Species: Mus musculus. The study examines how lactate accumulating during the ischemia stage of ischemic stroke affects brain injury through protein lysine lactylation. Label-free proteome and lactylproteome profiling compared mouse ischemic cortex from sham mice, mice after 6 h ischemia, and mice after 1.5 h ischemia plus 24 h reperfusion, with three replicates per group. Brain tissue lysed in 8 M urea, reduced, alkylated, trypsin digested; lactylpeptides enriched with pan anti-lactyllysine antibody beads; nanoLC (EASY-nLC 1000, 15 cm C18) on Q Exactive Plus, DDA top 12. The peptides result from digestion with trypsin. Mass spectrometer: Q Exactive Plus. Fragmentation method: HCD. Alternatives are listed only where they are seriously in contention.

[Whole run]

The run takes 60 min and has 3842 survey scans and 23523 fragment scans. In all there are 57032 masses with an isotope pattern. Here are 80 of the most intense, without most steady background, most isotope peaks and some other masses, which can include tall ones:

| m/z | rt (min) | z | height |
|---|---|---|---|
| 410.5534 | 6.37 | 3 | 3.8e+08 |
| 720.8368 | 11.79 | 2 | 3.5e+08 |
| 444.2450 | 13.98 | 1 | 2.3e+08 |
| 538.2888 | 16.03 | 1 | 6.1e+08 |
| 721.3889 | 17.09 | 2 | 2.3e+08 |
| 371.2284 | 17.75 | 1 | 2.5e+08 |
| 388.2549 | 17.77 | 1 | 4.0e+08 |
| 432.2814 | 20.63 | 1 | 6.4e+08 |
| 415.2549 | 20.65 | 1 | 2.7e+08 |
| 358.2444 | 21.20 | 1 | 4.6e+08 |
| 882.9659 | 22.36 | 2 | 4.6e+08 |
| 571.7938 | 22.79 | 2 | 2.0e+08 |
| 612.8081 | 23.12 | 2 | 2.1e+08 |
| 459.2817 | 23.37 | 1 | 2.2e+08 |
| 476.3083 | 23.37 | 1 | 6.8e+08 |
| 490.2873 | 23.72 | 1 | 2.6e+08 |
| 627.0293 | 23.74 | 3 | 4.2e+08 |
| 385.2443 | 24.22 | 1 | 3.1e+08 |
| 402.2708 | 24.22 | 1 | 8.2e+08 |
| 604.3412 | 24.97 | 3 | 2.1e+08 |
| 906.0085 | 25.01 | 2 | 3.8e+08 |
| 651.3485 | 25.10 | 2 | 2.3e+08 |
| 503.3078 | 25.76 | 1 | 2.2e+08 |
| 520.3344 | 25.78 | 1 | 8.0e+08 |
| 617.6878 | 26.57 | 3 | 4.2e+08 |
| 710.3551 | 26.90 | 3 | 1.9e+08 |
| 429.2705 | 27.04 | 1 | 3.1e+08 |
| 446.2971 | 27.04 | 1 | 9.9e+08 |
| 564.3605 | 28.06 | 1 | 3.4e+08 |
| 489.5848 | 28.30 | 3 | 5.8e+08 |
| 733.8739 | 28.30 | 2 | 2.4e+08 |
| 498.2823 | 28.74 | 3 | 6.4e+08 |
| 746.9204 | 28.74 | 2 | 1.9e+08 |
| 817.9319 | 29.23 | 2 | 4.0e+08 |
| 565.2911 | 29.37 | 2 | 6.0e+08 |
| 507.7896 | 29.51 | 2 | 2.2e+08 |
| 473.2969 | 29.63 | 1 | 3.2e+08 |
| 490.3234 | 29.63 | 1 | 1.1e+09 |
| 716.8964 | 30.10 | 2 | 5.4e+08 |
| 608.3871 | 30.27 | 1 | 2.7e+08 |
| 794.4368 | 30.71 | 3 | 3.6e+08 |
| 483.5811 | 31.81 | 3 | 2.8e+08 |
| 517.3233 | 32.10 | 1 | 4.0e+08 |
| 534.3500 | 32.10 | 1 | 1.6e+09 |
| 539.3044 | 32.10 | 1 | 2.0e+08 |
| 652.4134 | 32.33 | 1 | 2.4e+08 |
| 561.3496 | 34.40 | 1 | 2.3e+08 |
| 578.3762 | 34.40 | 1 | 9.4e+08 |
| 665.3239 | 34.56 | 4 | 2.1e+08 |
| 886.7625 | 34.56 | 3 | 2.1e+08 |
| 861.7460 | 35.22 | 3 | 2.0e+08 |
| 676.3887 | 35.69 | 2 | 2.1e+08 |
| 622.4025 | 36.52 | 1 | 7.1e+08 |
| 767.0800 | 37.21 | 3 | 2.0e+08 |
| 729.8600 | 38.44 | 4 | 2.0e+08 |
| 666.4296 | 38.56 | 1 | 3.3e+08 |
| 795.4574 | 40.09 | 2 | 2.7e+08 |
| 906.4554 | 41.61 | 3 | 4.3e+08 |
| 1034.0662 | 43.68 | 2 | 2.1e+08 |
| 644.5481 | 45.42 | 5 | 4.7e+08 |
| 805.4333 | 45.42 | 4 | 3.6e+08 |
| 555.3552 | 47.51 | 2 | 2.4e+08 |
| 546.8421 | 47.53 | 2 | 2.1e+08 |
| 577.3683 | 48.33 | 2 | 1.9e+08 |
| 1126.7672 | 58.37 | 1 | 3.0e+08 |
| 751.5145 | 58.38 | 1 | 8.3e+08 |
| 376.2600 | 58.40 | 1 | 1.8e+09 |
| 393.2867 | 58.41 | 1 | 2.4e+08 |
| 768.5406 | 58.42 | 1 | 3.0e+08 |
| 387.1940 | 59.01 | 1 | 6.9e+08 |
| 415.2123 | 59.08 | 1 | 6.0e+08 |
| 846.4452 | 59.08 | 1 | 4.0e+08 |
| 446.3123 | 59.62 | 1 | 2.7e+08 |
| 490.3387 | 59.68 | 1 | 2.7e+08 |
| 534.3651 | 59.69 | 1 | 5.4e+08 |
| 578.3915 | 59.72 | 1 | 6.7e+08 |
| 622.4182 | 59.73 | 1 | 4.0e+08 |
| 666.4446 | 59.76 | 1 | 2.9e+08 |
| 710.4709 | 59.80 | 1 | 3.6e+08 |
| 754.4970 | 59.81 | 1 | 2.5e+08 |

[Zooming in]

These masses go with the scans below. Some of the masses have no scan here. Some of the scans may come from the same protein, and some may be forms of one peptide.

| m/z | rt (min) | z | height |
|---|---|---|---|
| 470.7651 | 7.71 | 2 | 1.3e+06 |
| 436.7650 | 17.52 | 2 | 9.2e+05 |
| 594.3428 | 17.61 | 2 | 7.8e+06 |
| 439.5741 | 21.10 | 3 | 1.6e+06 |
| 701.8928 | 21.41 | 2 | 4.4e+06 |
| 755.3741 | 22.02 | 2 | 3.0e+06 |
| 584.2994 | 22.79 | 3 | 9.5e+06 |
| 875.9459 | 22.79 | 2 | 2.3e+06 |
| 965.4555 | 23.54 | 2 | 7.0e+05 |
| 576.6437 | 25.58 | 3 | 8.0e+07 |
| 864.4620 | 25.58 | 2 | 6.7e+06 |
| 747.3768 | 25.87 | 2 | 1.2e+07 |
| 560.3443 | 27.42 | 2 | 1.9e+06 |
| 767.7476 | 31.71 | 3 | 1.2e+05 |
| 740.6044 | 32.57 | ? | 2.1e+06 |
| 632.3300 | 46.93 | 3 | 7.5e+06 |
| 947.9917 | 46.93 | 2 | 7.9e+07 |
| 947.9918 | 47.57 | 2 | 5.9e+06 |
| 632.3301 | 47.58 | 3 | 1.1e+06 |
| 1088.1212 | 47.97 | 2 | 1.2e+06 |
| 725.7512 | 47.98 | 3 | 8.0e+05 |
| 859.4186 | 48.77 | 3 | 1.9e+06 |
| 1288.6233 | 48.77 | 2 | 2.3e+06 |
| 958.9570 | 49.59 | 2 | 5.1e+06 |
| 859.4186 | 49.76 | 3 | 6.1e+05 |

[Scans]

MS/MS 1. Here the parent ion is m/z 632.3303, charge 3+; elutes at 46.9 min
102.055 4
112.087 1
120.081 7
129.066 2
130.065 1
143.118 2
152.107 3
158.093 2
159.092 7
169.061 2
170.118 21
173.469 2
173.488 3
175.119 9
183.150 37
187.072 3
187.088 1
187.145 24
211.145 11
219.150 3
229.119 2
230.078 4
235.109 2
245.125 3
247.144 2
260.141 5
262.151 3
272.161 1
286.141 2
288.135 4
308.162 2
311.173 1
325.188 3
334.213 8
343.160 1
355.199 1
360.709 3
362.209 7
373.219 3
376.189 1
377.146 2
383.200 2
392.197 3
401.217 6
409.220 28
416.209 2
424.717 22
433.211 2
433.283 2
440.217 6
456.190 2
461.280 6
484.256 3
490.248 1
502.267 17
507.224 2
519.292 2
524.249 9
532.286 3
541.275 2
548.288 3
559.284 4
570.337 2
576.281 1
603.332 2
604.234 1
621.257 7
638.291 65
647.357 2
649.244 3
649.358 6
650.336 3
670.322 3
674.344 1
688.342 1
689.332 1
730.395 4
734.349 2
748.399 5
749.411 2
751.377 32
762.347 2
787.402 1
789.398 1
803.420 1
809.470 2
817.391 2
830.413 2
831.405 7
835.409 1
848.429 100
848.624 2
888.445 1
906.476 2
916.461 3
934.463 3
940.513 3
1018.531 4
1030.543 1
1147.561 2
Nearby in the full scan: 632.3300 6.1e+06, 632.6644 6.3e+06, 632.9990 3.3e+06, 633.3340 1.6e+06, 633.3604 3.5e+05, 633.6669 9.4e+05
Ranked matches:
1) TWK(+86.04)FVEGLPINDFSR (prob. 0.90)
From: Malate dehydrogenase, cytoplasmic (Mdh1, P14152)
What each peak is: 848.429 is y7 | 638.291 is y5 | 183.150 is internal LP-28 | 751.377 is y6 | 409.220 is y3 | 424.717 is y7(2+) | 502.267 is b3 | 211.145 is internal LP | 175.119 is y1 | 524.249 is y4 | 334.213 is internal K(+86.04)F-28 | 831.405 is y7-17 | 362.209 is internal K(+86.04)F | 120.081 is imm. F | 159.092 is imm. W | 621.257 is y5-17 | 401.217 is internal WK(+86.04) | 440.217 is internal PIND | 461.280 is internal K(+86.04)FV | 260.141 is a2 | 748.399 is b5 | 102.055 is imm. E | 288.135 is b2 | 730.395 is b5-18 | 230.078 is internal ND | 1018.531 is y9 | 916.461 is b7-18 | 245.125 is y2-17 | 325.188 is internal PIN | 262.151 is y2 | 219.150 is internal FV-28 | 484.256 is b3-18 | 548.288 is internal WK(+86.04)F | 187.072 is internal EG | 392.197 is y3-17 | 934.463 is b7 | 416.209 is y7-17(2+) | 647.357 is internal WK(+86.04)FV | 830.413 is y7-18 | 377.146 is internal NDF | 1147.561 is y10 | 734.349 is y6-17 | 158.093 is y1-17 | 286.141 is internal VEG | 507.224 is y4-17 | 169.061 is internal EG-18 | 247.144 is internal FV | 906.476 is a7 | 229.119 is internal VE | 433.211 is internal FVEG | 235.109 is internal FS | 376.189 is y6(2+) | 112.087 is imm. R-17 | 343.160 is internal IND

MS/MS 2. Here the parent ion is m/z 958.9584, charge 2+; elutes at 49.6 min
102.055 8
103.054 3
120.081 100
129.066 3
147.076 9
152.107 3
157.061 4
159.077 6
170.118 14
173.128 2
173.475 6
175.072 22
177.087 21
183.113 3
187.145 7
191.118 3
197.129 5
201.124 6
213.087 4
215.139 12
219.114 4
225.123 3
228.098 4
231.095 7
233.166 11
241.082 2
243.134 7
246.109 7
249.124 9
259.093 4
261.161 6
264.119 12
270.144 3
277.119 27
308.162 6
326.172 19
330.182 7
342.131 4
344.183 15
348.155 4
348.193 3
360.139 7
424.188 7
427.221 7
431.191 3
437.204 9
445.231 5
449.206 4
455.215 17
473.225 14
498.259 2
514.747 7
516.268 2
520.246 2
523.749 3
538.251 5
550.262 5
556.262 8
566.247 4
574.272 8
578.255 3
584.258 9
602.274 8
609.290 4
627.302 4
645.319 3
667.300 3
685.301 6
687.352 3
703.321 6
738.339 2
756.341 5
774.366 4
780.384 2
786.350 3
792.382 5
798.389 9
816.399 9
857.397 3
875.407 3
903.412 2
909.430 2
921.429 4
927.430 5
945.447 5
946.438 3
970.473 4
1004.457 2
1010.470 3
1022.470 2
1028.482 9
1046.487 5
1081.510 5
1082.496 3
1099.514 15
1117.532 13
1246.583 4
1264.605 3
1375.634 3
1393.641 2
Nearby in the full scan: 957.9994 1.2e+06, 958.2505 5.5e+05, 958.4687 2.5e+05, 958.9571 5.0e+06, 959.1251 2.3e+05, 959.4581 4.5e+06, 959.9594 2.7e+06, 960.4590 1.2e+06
Ranked matches:
1) ELTEEK(+86.04)ETAFEFLSSA (prob. 0.90)
From: Malate dehydrogenase, cytoplasmic (Mdh1, P14152)
What each peak is: 120.081 is imm. F | 277.119 is internal FE | 175.072 is internal SS | 177.087 is y2 | 326.172 is b3-18 | 455.215 is b4-18 | 344.183 is b3 | 1099.514 is b9-18 | 473.225 is b4 | 1117.532 is b9 | 215.139 is a2 | 264.119 is y3 | 233.166 is internal FL-28 | 816.399 is b6 | 584.258 is b5-18 | 249.124 is internal FE-28 | 147.076 is internal SS-28 | 798.389 is b6-18 | 1028.482 is b8-18 | 102.055 is a1 | 574.272 is a5 | 602.274 is b5 | 424.188 is internal FEF | 360.139 is internal TEE | 330.182 is internal FLS-18 | 243.134 is b2 | 514.747 is b8-18(2+) | 246.109 is y3-18 | 261.161 is internal FL | 159.077 is y2-18 | 201.124 is internal LS | 1046.487 is b8 | 945.447 is b7 | 550.262 is b9-18(2+) | 927.430 is b7-18 | 445.231 is a4 | 259.093 is internal EE | 219.114 is internal AF | 1246.583 is b10-18 | 449.206 is internal ETAF | 348.155 is internal AFE | 342.131 is internal TEE-18 | 157.061 is internal SS-18 | 1264.605 is b10 | 348.193 is internal FLS | 1375.634 is b11-18 | 191.118 is internal AF-28 | 183.113 is internal LS-18 | 523.749 is b8(2+) | 225.123 is b2-18 | 516.268 is internal K(+86.04)ETA | 241.082 is internal EE-18 | 1393.641 is b11 | 173.128 is internal LS-28

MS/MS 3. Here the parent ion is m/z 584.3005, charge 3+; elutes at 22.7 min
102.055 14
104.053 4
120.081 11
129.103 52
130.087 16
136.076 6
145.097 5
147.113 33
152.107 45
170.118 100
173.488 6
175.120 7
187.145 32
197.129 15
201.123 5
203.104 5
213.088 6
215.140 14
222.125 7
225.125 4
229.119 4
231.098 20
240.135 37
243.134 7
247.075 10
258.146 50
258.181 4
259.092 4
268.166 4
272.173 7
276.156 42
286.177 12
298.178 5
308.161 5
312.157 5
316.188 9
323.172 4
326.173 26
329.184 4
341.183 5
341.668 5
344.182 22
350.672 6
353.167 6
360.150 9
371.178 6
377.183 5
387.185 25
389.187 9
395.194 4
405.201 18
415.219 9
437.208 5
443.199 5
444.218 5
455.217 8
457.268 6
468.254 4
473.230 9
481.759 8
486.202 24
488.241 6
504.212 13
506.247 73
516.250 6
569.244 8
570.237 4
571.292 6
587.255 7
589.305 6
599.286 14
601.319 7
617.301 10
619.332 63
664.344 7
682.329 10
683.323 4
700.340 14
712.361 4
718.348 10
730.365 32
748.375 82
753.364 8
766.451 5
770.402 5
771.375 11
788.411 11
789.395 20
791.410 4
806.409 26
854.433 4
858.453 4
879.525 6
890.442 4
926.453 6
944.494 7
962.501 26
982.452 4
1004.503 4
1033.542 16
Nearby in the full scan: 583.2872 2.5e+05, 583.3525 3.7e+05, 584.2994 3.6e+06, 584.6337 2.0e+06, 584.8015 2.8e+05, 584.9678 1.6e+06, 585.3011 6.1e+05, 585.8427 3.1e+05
Ranked matches:
1) EKMDLTAK(+86.04)ELTEEK (prob. 0.90)
From: Malate dehydrogenase, cytoplasmic (Mdh1, P14152)
What each peak is: 748.375 is y6 | 506.247 is y4 | 619.332 is y5 | 129.103 is y1-18 | 258.146 is b2 | 276.156 is y2 | 240.135 is b2-18 | 147.113 is y1 | 187.145 is internal LT-28 | 730.365 is y6-18 | 326.173 is internal K(+86.04)E-18 | 962.501 is y7 | 387.185 is y3-18 | 486.202 is b4-18 | 344.182 is internal K(+86.04)E | 789.395 is b7 | 231.098 is internal TE | 405.201 is y3 | 130.087 is y1-17 | 1033.542 is y8 | 197.129 is internal LT-18 | 102.055 is a1 | 599.286 is b5-18 | 700.340 is b6-18 | 215.140 is internal LT | 504.212 is b4 | 286.177 is internal AK(+86.04) | 771.375 is b7-18 | 247.075 is internal MD | 617.301 is b5 | 718.348 is b6 | 389.187 is b3 | 415.219 is internal AK(+86.04)E | 316.188 is internal K(+86.04)E-28 | 473.230 is internal ELTE | 481.759 is y7(2+) | 243.134 is internal EL | 601.319 is y5-18 | 944.494 is y7-18 | 488.241 is y4-18 | 213.088 is internal TE-18 | 589.305 is a5 | 350.672 is b6-18(2+) | 457.268 is internal K(+86.04)EL | 371.178 is b3-18 | 201.123 is internal DL-28 | 203.104 is y3(2+) | 258.181 is internal AK(+86.04)-28 | 259.092 is internal EE | 229.119 is internal DL | 395.194 is b7(2+) | 225.125 is internal EL-18 | 104.053 is imm. M

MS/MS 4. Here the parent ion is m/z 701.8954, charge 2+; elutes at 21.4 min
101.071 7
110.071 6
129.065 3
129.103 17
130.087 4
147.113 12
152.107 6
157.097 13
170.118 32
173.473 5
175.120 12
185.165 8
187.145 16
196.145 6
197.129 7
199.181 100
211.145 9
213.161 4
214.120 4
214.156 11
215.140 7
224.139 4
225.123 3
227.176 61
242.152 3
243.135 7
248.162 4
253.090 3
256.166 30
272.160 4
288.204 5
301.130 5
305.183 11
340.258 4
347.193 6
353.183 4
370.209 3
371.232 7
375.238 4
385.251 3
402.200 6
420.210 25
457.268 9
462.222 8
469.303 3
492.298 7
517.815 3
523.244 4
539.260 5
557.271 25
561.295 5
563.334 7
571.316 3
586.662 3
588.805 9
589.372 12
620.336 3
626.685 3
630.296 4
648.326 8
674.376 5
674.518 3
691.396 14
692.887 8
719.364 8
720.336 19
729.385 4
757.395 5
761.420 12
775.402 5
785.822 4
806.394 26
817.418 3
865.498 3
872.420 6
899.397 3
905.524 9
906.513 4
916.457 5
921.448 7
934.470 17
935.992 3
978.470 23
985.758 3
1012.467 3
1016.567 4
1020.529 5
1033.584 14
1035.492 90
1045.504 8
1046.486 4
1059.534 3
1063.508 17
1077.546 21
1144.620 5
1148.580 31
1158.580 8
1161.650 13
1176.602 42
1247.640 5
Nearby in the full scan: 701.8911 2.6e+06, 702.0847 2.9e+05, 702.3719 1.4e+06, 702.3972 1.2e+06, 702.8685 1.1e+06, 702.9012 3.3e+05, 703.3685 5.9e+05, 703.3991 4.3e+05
Ranked matches:
1) LLVGK(+86.04)SASVDAEK (prob. 0.90)
From: Cullin-4A (Cul4a, Q3TCH7) (or a close relative)
What each peak is: 199.181 is a2 | 227.176 is b2 | 1176.602 is y11 | 806.394 is y8 | 1077.546 is y10 | 129.103 is y1-18 | 147.113 is y1 | 588.805 is y11(2+) | 719.364 is y7 | 1158.580 is y11-18 | 692.887 is prec-18(2+) | 648.326 is y6 | 462.222 is y4 | 371.232 is internal VGK(+86.04) | 347.193 is y3 | 1020.529 is y9 | 561.295 is y5 | 130.087 is y1-17 | 1059.534 is y10-18 | 620.336 is b12-17(2+)

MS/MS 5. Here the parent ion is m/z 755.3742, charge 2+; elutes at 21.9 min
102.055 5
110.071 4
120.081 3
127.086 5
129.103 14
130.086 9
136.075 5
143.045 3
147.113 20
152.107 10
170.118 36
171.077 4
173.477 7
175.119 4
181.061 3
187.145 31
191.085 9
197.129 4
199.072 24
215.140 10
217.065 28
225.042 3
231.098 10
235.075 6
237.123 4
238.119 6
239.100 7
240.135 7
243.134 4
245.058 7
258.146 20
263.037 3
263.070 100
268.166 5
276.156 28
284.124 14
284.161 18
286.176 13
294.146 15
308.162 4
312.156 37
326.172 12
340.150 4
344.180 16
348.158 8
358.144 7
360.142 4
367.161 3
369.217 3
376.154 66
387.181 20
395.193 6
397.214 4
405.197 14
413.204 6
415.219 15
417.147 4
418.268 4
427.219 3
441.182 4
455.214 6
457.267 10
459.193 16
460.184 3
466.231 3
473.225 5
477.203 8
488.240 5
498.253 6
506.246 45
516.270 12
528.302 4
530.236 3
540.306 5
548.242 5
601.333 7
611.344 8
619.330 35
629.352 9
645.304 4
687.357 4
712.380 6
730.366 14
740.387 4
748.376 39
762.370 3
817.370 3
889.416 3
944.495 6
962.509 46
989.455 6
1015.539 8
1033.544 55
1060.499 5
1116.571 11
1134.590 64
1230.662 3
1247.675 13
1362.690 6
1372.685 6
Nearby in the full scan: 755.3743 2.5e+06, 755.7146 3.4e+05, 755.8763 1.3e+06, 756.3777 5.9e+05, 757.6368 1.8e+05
Compared with scan 3, this peptide measures about 241.15 Da lighter. The peaks in common include scan 3's y1, y2, y3, y4, y5, y6, y7 and y8. Shifted by that mass: scan 3's b4 to 263.070 (b2 here), b5 to 376.154 (b3 here), b6 to 477.203 (b4 here), b7 to 548.242 (b5 here).
Ranked matches:
1) M(+15.99)DLTAK(+86.04)ELTEEK (prob. 0.90)
From: Malate dehydrogenase, cytoplasmic (Mdh1, P14152)
What each peak is: 263.070 is b2 | 376.154 is b3 | 1134.590 is y9 | 1033.544 is y8 | 962.509 is y7 | 506.246 is y4 | 748.376 is y6 | 312.156 is b3-64 | 619.330 is y5 | 187.145 is internal LT-28 | 276.156 is y2 | 199.072 is b2-64 | 258.146 is y2-18 | 147.113 is y1 | 344.180 is internal K(+86.04)E | 459.193 is b4-18 | 415.219 is internal AK(+86.04)E | 129.103 is y1-18 | 730.366 is y6-18 | 405.197 is y3 | 1247.675 is y10 | 286.176 is internal AK(+86.04) | 326.172 is internal K(+86.04)E-18 | 516.270 is internal TAK(+86.04)E | 1116.571 is y9-18 | 457.267 is internal K(+86.04)EL | 231.098 is internal TE | 215.140 is internal LT | 130.086 is y1-17 | 477.203 is b4 | 348.158 is a3 | 1015.539 is y8-18 | 358.144 is b3-18 | 245.058 is b2-18 | 413.204 is b4-64 | 235.075 is a2 | 944.495 is y7-18 | 102.055 is imm. E | 548.242 is b5 | 488.240 is y4-18 | 473.225 is internal ELTE | 528.302 is internal AK(+86.04)EL | 360.142 is internal TEE | 243.134 is internal EL | 197.129 is internal LT-18 | 762.370 is b6

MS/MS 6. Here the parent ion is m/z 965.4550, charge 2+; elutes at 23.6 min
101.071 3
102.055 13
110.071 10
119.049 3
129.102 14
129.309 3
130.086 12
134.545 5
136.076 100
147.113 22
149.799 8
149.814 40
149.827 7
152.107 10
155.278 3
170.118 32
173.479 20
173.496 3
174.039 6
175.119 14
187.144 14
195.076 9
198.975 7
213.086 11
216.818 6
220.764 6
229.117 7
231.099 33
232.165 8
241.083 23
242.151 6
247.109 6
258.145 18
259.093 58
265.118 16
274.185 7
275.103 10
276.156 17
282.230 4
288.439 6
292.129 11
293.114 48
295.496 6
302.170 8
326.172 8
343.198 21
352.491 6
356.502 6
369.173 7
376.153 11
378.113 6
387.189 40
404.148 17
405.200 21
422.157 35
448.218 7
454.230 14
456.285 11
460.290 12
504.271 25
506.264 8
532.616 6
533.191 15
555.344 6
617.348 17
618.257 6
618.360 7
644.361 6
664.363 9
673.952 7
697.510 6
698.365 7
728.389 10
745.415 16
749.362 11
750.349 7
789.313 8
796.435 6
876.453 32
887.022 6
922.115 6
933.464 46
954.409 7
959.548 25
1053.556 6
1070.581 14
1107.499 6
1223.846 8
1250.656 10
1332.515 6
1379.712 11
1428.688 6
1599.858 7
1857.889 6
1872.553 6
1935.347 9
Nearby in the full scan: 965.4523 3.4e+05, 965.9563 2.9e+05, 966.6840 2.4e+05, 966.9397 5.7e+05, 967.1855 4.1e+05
Ranked matches:
1) EEYEEYQK(+86.04)QLVEEK (prob. 0.90)
From: Complexin-3 (Cplx3, Q8R1B5)
What each peak is: 136.076 is imm. Y | 259.093 is b2 | 293.114 is internal EY | 387.189 is y3-18 | 422.157 is b3 | 231.099 is a2 | 504.271 is y4 | 959.548 is y7 | 241.083 is b2-18 | 147.113 is y1 | 405.200 is y3 | 343.198 is internal QK(+86.04) | 258.145 is y2-18 | 404.148 is b3-18 | 276.156 is y2 | 617.348 is y5 | 745.415 is y6 | 265.118 is internal EY-28 | 533.191 is b4-18 | 129.102 is y1-18 | 1070.581 is y8-17 | 102.055 is a1 | 130.086 is y1-17 | 292.129 is internal YQ | 456.285 is internal K(+86.04)QL | 1379.712 is y10 | 275.103 is internal EY-18 | 728.389 is y6-17 | 1250.656 is y9 | 506.264 is internal YQK(+86.04) | 229.117 is internal VE | 242.151 is internal QL | 101.071 is imm. Q

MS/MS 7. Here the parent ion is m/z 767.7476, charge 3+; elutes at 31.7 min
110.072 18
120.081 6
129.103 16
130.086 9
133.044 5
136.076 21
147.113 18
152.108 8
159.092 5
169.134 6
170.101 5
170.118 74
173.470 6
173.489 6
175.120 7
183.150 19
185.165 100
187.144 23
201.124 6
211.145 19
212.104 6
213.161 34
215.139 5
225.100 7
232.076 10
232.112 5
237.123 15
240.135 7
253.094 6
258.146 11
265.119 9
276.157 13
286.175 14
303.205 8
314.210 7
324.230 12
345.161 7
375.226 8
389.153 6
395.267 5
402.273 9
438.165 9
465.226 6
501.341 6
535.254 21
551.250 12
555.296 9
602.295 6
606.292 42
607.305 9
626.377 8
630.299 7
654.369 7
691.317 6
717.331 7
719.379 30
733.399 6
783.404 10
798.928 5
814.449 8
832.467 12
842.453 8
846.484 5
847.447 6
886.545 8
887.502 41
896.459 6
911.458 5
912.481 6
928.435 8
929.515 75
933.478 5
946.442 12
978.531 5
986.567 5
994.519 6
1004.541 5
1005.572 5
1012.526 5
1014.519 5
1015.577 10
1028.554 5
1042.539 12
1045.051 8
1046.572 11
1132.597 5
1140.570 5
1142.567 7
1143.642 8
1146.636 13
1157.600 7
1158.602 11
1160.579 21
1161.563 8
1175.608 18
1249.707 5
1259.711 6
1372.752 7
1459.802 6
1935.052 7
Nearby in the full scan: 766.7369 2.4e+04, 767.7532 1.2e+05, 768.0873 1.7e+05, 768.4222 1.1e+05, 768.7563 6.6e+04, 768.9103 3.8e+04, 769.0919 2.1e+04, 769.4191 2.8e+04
Ranked matches:
1) VITYLDHSTQK(+86.04)PLIAC(+57.02)VEK (prob. 0.90)
From: Cullin-4A (Cul4a, Q3TCH7)
What each peak is: 185.165 is a2 | 929.515 is y8 | 606.292 is y5 | 213.161 is b2 | 719.379 is y6 | 187.144 is internal IT-28 | 535.254 is y4 | 136.076 is imm. Y | 183.150 is internal PL-28 | 211.145 is internal PL | 147.113 is y1 | 110.072 is imm. H | 129.103 is y1-18 | 237.123 is internal TY-28 | 276.157 is y2 | 832.467 is y7 | 324.230 is internal PLI | 1158.602 is b10 | 258.146 is y2-18 | 783.404 is b13-17(2+) | 232.076 is internal AC(+57.02) | 555.296 is internal PLIAC(+57.02) | 130.086 is y1-17 | 265.119 is internal TY | 375.226 is y3 | 1045.051 is y17(2+) | 1143.642 is y9 | 814.449 is y7-18 | 842.453 is b7 | 654.369 is internal PLIAC(+57.02)V | 1372.752 is y11 | 314.210 is b3 | 345.161 is internal IAC(+57.02) | 225.100 is internal HS | 994.519 is y16(2+) | 253.094 is internal DH | 1459.802 is y12 | 389.153 is internal C(+57.02)VE | 912.481 is y8-17 | 847.447 is y14-18(2+) | 395.267 is internal PLIA | 1004.541 is b17-18(2+) | 133.044 is imm. C(cam) | 215.139 is internal IT | 1012.526 is b9-18 | 911.458 is b8-18 | 798.928 is y13(2+) | 1140.570 is b10-18

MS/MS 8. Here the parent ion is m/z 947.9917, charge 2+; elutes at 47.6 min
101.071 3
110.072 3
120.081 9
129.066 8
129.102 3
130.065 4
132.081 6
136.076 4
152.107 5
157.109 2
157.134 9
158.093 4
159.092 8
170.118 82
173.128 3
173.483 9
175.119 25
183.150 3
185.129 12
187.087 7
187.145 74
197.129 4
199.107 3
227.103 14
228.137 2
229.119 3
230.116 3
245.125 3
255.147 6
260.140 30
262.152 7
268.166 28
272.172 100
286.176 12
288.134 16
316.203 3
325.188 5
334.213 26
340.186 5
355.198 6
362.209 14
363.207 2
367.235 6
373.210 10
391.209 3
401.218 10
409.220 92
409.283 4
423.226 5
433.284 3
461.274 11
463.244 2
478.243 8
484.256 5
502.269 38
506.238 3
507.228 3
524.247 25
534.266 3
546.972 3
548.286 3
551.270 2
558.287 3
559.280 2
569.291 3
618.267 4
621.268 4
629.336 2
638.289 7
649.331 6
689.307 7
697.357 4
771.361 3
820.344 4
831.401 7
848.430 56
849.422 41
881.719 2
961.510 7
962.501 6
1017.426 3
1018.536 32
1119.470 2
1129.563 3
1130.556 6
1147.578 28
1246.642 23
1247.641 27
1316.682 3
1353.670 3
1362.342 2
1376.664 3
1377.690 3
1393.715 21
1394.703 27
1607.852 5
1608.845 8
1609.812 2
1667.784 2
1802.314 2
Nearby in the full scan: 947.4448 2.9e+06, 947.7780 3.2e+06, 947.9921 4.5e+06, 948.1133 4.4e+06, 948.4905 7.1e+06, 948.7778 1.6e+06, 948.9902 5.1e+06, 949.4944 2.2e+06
The same neutral mass as scan 1, in a different charge state. Shared peaks include that scan's y1, y2, y3, y4, y5, y7, y9 and y10.
Ranked matches:
1) TWK(+86.04)FVEGLPINDFSR (prob. 0.90)
From: Malate dehydrogenase, cytoplasmic (Mdh1, P14152)
What each peak is: 409.220 is y3 | 848.430 is y7 | 502.269 is b3 | 1018.536 is y9 | 260.140 is a2 | 268.166 is internal GLP | 1147.578 is y10 | 1247.641 is y11 M+1 | 334.213 is internal K(+86.04)F-28 | 524.247 is y4 | 175.119 is y1 | 1246.642 is y11 | 1393.715 is y12 | 288.134 is b2 | 362.209 is internal K(+86.04)F | 461.274 is internal K(+86.04)FV | 401.218 is internal WK(+86.04) | 120.081 is imm. F | 159.092 is imm. W | 1608.845 is y13 M+1 | 262.152 is y2 | 961.510 is y8 | 831.401 is y7-17 | 638.289 is y5 | 1130.556 is y10-17 | 649.331 is b4 | 484.256 is b3-18 | 1607.852 is y13 | 325.188 is internal PIN | 621.268 is y5-17 | 158.093 is y1-17 | 697.357 is y12(2+) | 507.228 is y4-17 | 391.209 is y3-18 | 1129.563 is y10-18 | 506.238 is y4-18 | 548.286 is internal WK(+86.04)F | 245.125 is y2-17 | 229.119 is internal VE | 157.109 is y1-18 | 228.137 is internal IN

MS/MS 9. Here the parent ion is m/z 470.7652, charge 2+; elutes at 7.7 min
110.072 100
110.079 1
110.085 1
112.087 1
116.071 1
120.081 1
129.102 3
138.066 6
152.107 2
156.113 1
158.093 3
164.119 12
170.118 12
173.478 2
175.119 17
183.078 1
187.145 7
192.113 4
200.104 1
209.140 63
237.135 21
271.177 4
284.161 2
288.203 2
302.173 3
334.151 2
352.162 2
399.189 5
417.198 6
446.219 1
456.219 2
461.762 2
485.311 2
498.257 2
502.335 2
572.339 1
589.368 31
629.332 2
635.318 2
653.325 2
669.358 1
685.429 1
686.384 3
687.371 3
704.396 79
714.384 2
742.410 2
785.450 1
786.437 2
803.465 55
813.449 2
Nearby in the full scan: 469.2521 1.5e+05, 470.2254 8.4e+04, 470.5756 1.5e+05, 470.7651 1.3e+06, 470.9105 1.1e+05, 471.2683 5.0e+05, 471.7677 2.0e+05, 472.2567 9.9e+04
Ranked matches:
1) HVDSK(+86.04)LR (prob. 0.90)
From: Cullin-4A (Cul4a, Q3TCH7)
What each peak is: 110.072 is imm. H | 704.396 is y5 | 209.140 is a2 | 803.465 is y6 | 589.368 is y4 | 237.135 is b2 | 175.119 is y1 | 417.198 is internal DSK(+86.04) | 399.189 is internal DSK(+86.04)-18 | 271.177 is y2-17 | 687.371 is y5-17 | 158.093 is y1-17 | 686.384 is y5-18 | 302.173 is internal SK(+86.04) | 334.151 is b3-18 | 288.203 is y2 | 485.311 is y3-17 | 502.335 is y3 | 786.437 is y6-17 | 284.161 is internal SK(+86.04)-18 | 635.318 is b5-18 | 653.325 is b5 | 352.162 is b3 | 461.762 is prec-18(2+) | 785.450 is y6-18 | 572.339 is y4-17 | 112.087 is imm. R-17

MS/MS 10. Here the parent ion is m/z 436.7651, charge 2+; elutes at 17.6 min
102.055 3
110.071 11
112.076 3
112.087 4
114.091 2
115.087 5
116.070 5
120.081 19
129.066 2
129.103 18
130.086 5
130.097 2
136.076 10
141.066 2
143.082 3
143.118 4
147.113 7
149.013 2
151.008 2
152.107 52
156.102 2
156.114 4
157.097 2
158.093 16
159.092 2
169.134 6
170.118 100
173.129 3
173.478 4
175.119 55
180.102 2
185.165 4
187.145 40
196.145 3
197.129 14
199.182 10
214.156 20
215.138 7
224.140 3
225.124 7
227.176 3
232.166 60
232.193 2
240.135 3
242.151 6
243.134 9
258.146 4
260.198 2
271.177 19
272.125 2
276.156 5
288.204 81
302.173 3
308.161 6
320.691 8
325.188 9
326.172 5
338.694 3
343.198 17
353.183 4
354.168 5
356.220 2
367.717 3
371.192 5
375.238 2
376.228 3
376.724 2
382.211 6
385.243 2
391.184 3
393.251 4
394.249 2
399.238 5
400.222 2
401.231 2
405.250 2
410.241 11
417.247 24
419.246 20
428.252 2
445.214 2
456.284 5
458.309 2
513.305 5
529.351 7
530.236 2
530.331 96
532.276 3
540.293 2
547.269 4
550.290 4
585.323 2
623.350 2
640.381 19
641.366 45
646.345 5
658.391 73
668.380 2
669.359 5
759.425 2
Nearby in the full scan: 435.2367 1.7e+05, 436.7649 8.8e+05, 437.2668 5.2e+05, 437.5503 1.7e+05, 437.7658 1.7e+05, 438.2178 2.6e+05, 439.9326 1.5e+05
Ranked matches:
1) LTELQLR (prob. 0.60)
What each peak is: 288.204 is y2 | 658.391 is y5 | 175.119 is y1 | 641.366 is y5-17 | 187.145 is a2 | 271.177 is y2-17 | 640.381 is y5-18 | 158.093 is y1-17 | 197.129 is b2-18 | 320.691 is y5-18(2+) | 215.138 is b2 | 529.351 is y4 | 326.172 is b3-18 | 399.238 is y3-17 | 371.192 is internal ELQ | 112.087 is imm. R-17 | 353.183 is internal ELQ-18 | 102.055 is imm. E | 585.323 is b5 | 428.252 is prec-17(2+) | 759.425 is y6

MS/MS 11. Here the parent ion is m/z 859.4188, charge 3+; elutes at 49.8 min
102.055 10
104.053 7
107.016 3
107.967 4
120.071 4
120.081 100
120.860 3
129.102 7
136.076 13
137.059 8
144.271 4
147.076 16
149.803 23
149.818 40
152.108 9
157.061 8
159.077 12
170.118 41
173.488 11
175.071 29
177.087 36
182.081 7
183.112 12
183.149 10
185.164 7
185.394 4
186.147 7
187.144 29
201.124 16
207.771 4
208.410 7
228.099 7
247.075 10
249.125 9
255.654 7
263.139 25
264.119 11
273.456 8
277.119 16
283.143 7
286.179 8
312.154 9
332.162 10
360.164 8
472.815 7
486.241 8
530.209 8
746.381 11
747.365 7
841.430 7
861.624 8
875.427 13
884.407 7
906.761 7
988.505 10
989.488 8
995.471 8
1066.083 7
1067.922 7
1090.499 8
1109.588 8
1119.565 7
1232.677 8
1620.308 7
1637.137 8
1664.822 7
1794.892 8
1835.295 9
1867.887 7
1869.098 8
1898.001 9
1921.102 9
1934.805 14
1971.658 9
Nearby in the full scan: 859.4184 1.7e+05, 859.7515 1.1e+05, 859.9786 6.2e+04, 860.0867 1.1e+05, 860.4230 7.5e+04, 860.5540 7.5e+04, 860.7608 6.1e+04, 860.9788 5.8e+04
Ranked matches:
1) MDLTAK(+86.04)ELTEEKETAFEFLSSA (prob. 0.40)
From: Malate dehydrogenase, cytoplasmic (Mdh1, P14152), if the peptide is right
What each peak is: 120.081 is imm. F | 177.087 is y2 | 875.427 is b7 | 159.077 is y2-18 | 264.119 is y3 | 746.381 is b6 | 102.055 is imm. E | 988.505 is b8 | 247.075 is b2 | 332.162 is a3 | 360.164 is b3 | 486.241 is b8-17(2+) | 286.179 is internal LTA | 104.053 is imm. M

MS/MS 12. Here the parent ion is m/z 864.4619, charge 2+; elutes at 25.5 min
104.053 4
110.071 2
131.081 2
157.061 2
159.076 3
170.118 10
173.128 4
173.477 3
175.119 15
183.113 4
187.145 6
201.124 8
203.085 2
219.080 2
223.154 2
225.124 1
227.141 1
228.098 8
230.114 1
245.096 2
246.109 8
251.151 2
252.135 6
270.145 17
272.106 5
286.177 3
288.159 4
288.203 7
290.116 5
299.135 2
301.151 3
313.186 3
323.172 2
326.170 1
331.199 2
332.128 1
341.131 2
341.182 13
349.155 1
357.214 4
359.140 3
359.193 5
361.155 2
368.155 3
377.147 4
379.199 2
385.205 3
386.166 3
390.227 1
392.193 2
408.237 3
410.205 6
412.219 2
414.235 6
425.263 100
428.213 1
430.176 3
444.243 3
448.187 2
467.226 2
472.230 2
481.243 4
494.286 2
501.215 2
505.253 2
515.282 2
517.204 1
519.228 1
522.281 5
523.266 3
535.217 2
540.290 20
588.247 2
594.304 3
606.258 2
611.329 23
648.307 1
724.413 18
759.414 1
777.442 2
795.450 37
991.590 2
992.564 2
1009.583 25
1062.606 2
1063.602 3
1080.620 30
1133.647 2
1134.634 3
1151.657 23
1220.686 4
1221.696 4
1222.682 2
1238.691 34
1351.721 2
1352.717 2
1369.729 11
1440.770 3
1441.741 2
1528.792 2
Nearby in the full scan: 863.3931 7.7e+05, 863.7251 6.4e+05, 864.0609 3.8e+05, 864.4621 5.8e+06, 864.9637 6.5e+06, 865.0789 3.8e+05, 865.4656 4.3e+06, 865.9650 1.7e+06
Ranked matches:
1) LSSAMSAAK(+86.04)AIADHIR (prob. 0.90)
From: Malate dehydrogenase, cytoplasmic (Mdh1, P14152)
What each peak is: 425.263 is y3 | 795.450 is y7 | 1238.691 is y11 | 1080.620 is y9 | 1009.583 is y8 | 1151.657 is y10 | 611.329 is y5 | 540.290 is y4 | 724.413 is y6 | 270.145 is b3-18 | 175.119 is y1 | 341.182 is b4-18 | 1369.729 is y12 | 201.124 is b2 | 228.098 is internal SSA-18 | 246.109 is internal SSA | 288.203 is y2 | 359.193 is b4 | 272.106 is internal SAM-18 | 290.116 is internal SAM | 522.281 is y4-18 | 104.053 is imm. M | 377.147 is internal SSAM | 183.113 is b2-18 | 288.159 is b3 | 1221.696 is y11-18 M+1 | 1220.686 is y11-18 | 357.214 is internal AAK(+86.04) | 173.128 is a2 | 408.237 is y3-17 | 523.266 is y4-17 | 594.304 is y5-17 | 1134.634 is y10-17 | 1440.770 is y13 | 159.076 is internal SA | 286.177 is internal AK(+86.04) | 1063.602 is y9-17 | 331.199 is a4 | 1062.606 is y9-18 | 219.080 is internal MS | 251.151 is internal HI | 1133.647 is y10-18 | 777.442 is y7-18 | 361.155 is internal AMSA | 992.564 is y8-17 | 110.071 is imm. H | 131.081 is internal SA-28 | 203.085 is internal AM | 1352.717 is y12-18 M+1 | 223.154 is internal HI-28 | 1351.721 is y12-18 | 648.307 is b7 | 230.114 is internal SAA

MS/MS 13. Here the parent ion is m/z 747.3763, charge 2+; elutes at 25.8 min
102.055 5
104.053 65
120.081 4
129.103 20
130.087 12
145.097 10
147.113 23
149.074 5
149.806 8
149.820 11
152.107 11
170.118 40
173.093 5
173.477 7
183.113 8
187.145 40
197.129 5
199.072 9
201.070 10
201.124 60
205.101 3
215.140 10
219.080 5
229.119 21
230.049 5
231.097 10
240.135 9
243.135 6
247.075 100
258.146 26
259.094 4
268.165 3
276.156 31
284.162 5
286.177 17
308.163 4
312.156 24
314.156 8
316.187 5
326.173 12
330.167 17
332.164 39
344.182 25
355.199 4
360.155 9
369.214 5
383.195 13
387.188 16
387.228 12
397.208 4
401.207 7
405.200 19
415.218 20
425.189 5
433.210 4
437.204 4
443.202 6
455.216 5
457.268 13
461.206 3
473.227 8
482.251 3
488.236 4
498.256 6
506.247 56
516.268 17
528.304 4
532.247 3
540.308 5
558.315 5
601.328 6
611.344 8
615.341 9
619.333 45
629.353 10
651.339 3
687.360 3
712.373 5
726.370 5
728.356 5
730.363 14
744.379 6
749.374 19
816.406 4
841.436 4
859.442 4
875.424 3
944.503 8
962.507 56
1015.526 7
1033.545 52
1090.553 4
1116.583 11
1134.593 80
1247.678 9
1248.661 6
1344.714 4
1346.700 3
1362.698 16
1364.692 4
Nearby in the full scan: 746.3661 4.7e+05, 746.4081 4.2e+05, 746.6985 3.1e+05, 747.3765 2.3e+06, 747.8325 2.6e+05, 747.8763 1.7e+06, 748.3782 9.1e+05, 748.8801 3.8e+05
Relative to scan 5, this peptide measures about 16.00 Da lighter. The peaks in common include scan 5's y2, y3, y4, y5, y7, y8, y9 and y10. Shifted by that mass: that scan's b2 to 247.075, b4 to 461.206, b5 to 532.247.
Ranked matches:
1) MDLTAK(+86.04)ELTEEK (prob. 0.90)
From: Malate dehydrogenase, cytoplasmic (Mdh1, P14152)
What each peak is: 247.075 is b2 | 1134.593 is y9 | 104.053 is imm. M | 201.124 is internal DL-28 | 962.507 is y7 | 506.247 is y4 | 1033.545 is y8 | 619.333 is y5 | 187.145 is internal LT-28 | 332.164 is a3 | 276.156 is y2 | 258.146 is y2-18 | 344.182 is internal K(+86.04)E | 312.156 is internal DLT-18 | 147.113 is y1 | 229.119 is internal DL | 129.103 is y1-18 | 415.218 is internal AK(+86.04)E | 405.200 is y3 | 516.268 is internal TAK(+86.04)E | 330.167 is internal DLT | 286.177 is internal AK(+86.04) | 387.188 is y3-18 | 1362.698 is y11 | 730.363 is y6-18 | 457.268 is internal K(+86.04)EL | 130.087 is y1-17 | 326.173 is internal K(+86.04)E-18 | 1116.583 is y9-18 | 215.140 is internal LT | 145.097 is internal TA-28 | 231.097 is internal TE | 615.341 is y10-18(2+) | 1247.678 is y10 | 473.227 is internal ELTE | 944.503 is y7-18 | 1015.526 is y8-18 | 401.207 is internal DLTA | 443.202 is b4-18 | 243.135 is internal EL | 197.129 is internal LT-18 | 173.093 is internal TA | 316.187 is internal K(+86.04)E-28 | 558.315 is internal K(+86.04)ELT | 219.080 is a2 | 102.055 is imm. E | 488.236 is y4-18 | 397.208 is internal AK(+86.04)E-18 | 528.304 is internal AK(+86.04)EL | 433.210 is a4 | 259.094 is internal EE | 461.206 is b4 | 875.424 is b7 | 532.247 is b5

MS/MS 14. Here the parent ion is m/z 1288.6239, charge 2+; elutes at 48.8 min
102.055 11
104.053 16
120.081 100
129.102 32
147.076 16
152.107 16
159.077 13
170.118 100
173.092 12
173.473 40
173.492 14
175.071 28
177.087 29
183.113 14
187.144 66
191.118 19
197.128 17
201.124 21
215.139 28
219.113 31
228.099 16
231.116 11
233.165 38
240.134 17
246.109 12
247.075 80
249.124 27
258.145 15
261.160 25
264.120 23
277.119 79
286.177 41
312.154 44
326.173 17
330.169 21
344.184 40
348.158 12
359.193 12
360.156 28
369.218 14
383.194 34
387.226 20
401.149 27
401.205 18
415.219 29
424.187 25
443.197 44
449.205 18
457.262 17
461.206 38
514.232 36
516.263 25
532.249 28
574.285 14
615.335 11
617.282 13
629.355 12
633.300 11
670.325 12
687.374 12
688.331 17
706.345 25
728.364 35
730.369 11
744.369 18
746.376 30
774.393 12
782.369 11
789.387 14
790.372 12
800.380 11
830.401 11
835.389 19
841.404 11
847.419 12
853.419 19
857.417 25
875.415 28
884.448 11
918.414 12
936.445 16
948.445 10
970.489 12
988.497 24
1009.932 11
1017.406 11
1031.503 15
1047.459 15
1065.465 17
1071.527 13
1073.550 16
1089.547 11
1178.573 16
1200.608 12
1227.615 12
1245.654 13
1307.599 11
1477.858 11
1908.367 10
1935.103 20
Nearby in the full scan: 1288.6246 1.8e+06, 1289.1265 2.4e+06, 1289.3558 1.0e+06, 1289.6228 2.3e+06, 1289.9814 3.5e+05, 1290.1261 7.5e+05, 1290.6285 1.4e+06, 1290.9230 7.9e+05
Relative to scan 2, this peptide measures about 659.33 Da heavier. Recurring here: that scan's y2 and y3. Moved by the same mass, divided by the ion's charge: that scan's b8(2+) to 853.419 (b14(2+) here).
Ranked matches:
1) MDLTAK(+86.04)ELTEEKETAFEFLSSA (prob. 0.90)
From: Malate dehydrogenase, cytoplasmic (Mdh1, P14152)
What each peak is: 120.081 is imm. F | 247.075 is b2 | 443.197 is b4-18 | 286.177 is internal LTA | 344.184 is internal ELT | 461.206 is b4 | 514.232 is b5-18 | 728.364 is b6-18 | 746.376 is b6 | 177.087 is y2 | 415.219 is internal AK(+86.04)E | 532.249 is b5 | 875.415 is b7 | 360.156 is b3 | 516.263 is internal TAK(+86.04)E | 424.187 is internal FEF | 857.417 is b7-18 | 988.497 is b8 | 264.120 is y3 | 387.226 is internal TAK(+86.04) | 853.419 is b14(2+) | 449.205 is internal ETAF | 401.205 is internal DLTA | 457.262 is internal K(+86.04)EL | 326.173 is internal ELT-18 | 104.053 is imm. M | 159.077 is y2-18 | 1071.527 is b9-18 | 970.489 is b8-18 | 246.109 is y3-18 | 847.419 is a7 | 348.158 is internal AFE | 359.193 is y4-18 | 1089.547 is b9 | 102.055 is imm. E | 782.369 is y7-18 | 800.380 is y7

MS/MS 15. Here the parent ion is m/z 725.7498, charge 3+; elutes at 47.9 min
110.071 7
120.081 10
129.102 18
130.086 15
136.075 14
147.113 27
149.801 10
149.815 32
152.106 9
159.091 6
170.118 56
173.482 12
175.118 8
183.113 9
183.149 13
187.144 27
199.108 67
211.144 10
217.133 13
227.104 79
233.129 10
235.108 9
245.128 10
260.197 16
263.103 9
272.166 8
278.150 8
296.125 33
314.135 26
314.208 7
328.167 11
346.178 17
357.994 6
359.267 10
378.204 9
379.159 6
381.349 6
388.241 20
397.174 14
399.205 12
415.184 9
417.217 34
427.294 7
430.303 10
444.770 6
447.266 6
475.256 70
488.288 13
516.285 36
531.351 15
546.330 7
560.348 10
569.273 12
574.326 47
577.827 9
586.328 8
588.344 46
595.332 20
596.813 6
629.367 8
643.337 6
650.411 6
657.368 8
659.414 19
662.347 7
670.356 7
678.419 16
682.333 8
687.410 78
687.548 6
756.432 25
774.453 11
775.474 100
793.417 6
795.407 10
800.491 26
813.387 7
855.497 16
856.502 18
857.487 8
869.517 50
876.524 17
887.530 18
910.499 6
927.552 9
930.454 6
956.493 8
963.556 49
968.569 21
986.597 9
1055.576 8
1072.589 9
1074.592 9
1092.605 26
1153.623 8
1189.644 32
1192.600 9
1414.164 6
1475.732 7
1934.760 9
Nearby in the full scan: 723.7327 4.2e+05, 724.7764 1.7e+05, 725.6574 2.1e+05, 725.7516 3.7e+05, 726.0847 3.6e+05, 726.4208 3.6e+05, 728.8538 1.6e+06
Ranked matches:
1) LPYK(+86.04)VLSVPESTPFTAVLK (prob. 0.90)
From: Ubiquitin-fold modifier 1 (Ufm1, P61961)
What each peak is: 775.474 is y7 | 687.410 is b5 | 475.256 is internal PYK(+86.04) | 869.517 is b7-18 | 963.556 is y9 | 574.326 is internal PYK(+86.04)V | 588.344 is b4 | 516.285 is internal PFTAV | 417.217 is internal PFTA | 296.125 is internal PES-18 | 1189.644 is y11 | 147.113 is y1 | 1092.605 is y10 | 800.491 is b6 | 314.135 is internal PES | 388.241 is y7(2+) | 595.332 is y11(2+) | 659.414 is a5 | 129.102 is y1-18 | 887.530 is b7 | 346.178 is internal TPF | 876.524 is y8 | 678.419 is y6 | 260.197 is y2 | 531.351 is y5 | 130.086 is y1-17 | 136.075 is imm. Y | 183.149 is a2 | 328.167 is internal TPF-18 | 120.081 is imm. F | 211.144 is b2 | 430.303 is y4 | 359.267 is y3 | 560.348 is a4 | 415.184 is internal PEST | 1074.592 is y10-18 | 986.597 is b8 | 629.367 is internal PFTAVL | 586.328 is y11-18(2+) | 427.294 is internal K(+86.04)VL

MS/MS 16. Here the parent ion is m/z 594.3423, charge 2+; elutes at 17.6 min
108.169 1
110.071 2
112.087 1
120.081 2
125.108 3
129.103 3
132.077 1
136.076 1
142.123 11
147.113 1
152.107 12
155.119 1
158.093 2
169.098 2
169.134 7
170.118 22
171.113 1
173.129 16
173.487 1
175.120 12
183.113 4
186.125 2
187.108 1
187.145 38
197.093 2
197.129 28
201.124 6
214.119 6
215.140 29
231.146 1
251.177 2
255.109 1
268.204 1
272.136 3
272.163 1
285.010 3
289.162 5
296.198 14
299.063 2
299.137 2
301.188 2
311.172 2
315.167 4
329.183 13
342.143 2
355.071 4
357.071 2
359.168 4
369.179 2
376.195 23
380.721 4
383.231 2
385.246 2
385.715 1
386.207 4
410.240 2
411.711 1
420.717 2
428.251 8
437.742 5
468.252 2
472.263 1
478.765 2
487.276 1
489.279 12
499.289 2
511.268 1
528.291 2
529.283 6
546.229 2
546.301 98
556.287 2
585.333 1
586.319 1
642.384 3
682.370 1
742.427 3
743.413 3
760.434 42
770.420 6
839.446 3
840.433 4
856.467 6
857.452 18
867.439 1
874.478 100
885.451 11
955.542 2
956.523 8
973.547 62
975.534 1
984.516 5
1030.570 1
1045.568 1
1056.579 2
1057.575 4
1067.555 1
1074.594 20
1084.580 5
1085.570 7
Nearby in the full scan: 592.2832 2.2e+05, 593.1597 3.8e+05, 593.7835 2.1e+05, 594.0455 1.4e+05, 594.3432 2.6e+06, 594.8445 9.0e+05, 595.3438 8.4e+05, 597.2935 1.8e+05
Ranked matches:
1) LTVNK(+86.04)GLSNR (prob. 0.90)
From: Mitochondrial import receptor subunit TOM40 homolog (Tomm40, Q9QYA2)
What each peak is: 874.478 is y7 | 546.301 is y5 | 973.547 is y8 | 760.434 is y6 | 187.145 is a2 | 215.140 is b2 | 197.129 is b2-18 | 376.195 is y3 | 1074.594 is y9 | 857.452 is y7-17 | 173.129 is internal TV-28 | 296.198 is b3-18 | 329.183 is internal NK(+86.04) | 175.120 is y1 | 489.279 is y4 | 428.251 is b4 | 956.523 is y8-17 | 201.124 is internal TV | 856.467 is y7-18 | 214.119 is internal VN | 289.162 is y2 | 437.742 is y7(2+) | 386.207 is internal NK(+86.04)G | 359.168 is y3-17 | 1057.575 is y9-17 | 183.113 is internal TV-18 | 315.167 is internal TVN | 380.721 is y6(2+) | 743.413 is y6-17 | 272.136 is y2-17 | 742.427 is y6-18 | 642.384 is b5 | 1056.579 is y9-18 | 955.542 is y8-18 | 186.125 is internal VN-28 | 410.240 is b4-18 | 158.093 is y1-17 | 385.246 is internal K(+86.04)GL | 528.291 is y5-18 | 478.765 is y8-17(2+) | 499.289 is internal NK(+86.04)GL | 301.188 is internal NK(+86.04)-28 | 585.333 is prec-18(2+) | 487.276 is y8(2+) | 112.087 is imm. R-17 | 272.163 is internal K(+86.04)G | 171.113 is internal GL

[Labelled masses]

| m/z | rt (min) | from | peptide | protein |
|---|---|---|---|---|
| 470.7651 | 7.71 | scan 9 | HVDSK(+86.04)LR | Cul4a |
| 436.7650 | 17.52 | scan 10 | LTELQLR (uncertain) | - |
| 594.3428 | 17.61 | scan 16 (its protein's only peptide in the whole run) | LTVNK(+86.04)GLSNR | Tomm40 (rests on one peptide) |
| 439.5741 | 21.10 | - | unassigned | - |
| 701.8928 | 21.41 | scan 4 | LLVGK(+86.04)SASVDAEK | Cul4a (or a close relative) |
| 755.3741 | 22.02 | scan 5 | M(+15.99)DLTAK(+86.04)ELTEEK | Mdh1 |
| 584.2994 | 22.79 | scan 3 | EKMDLTAK(+86.04)ELTEEK | Mdh1 |
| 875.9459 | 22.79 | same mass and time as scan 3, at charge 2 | EKMDLTAK(+86.04)ELTEEK | Mdh1 |
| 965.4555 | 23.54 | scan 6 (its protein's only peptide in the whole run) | EEYEEYQK(+86.04)QLVEEK | Cplx3 (rests on one peptide) |
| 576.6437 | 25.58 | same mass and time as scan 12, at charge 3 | LSSAMSAAK(+86.04)AIADHIR | Mdh1 |
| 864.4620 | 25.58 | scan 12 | LSSAMSAAK(+86.04)AIADHIR | Mdh1 |
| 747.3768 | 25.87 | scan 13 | MDLTAK(+86.04)ELTEEK | Mdh1 |
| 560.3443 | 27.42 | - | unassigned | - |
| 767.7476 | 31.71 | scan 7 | VITYLDHSTQK(+86.04)PLIAC(+57.02)VEK | Cul4a |
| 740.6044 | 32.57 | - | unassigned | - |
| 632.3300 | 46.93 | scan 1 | TWK(+86.04)FVEGLPINDFSR | Mdh1 |
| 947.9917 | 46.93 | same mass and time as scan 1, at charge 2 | TWK(+86.04)FVEGLPINDFSR | Mdh1 |
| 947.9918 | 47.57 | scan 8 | TWK(+86.04)FVEGLPINDFSR | Mdh1 |
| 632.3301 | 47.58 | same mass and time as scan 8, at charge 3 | TWK(+86.04)FVEGLPINDFSR | Mdh1 |
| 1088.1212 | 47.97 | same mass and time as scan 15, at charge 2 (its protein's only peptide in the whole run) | LPYK(+86.04)VLSVPESTPFTAVLK | Ufm1 (rests on one peptide) |
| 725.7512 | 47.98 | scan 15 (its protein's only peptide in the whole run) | LPYK(+86.04)VLSVPESTPFTAVLK | Ufm1 (rests on one peptide) |
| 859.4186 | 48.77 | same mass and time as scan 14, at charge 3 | MDLTAK(+86.04)ELTEEKETAFEFLSSA | Mdh1 |
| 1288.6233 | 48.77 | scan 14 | MDLTAK(+86.04)ELTEEKETAFEFLSSA | Mdh1 |
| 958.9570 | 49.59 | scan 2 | ELTEEK(+86.04)ETAFEFLSSA | Mdh1 |
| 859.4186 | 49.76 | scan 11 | MDLTAK(+86.04)ELTEEKETAFEFLSSA (only a guess) | Mdh1, if the peptide is right |

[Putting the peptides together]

- Scans 1, 2, 3, 5, 8, 12, 13 and 14: 6 peptides of Malate dehydrogenase, cytoplasmic (Mdh1, P14152). These scans cover residues 240-255 and 296-334 of its 334 residues. Scan 11 may belong here too.
- Scans 4, 7 and 9: 3 peptides of Cullin-4A (Cul4a, Q3TCH7). These scans cover residues 274-292, 412-418 and 461-473 of its 759 residues. 1 of the peptides could also come from a close relative.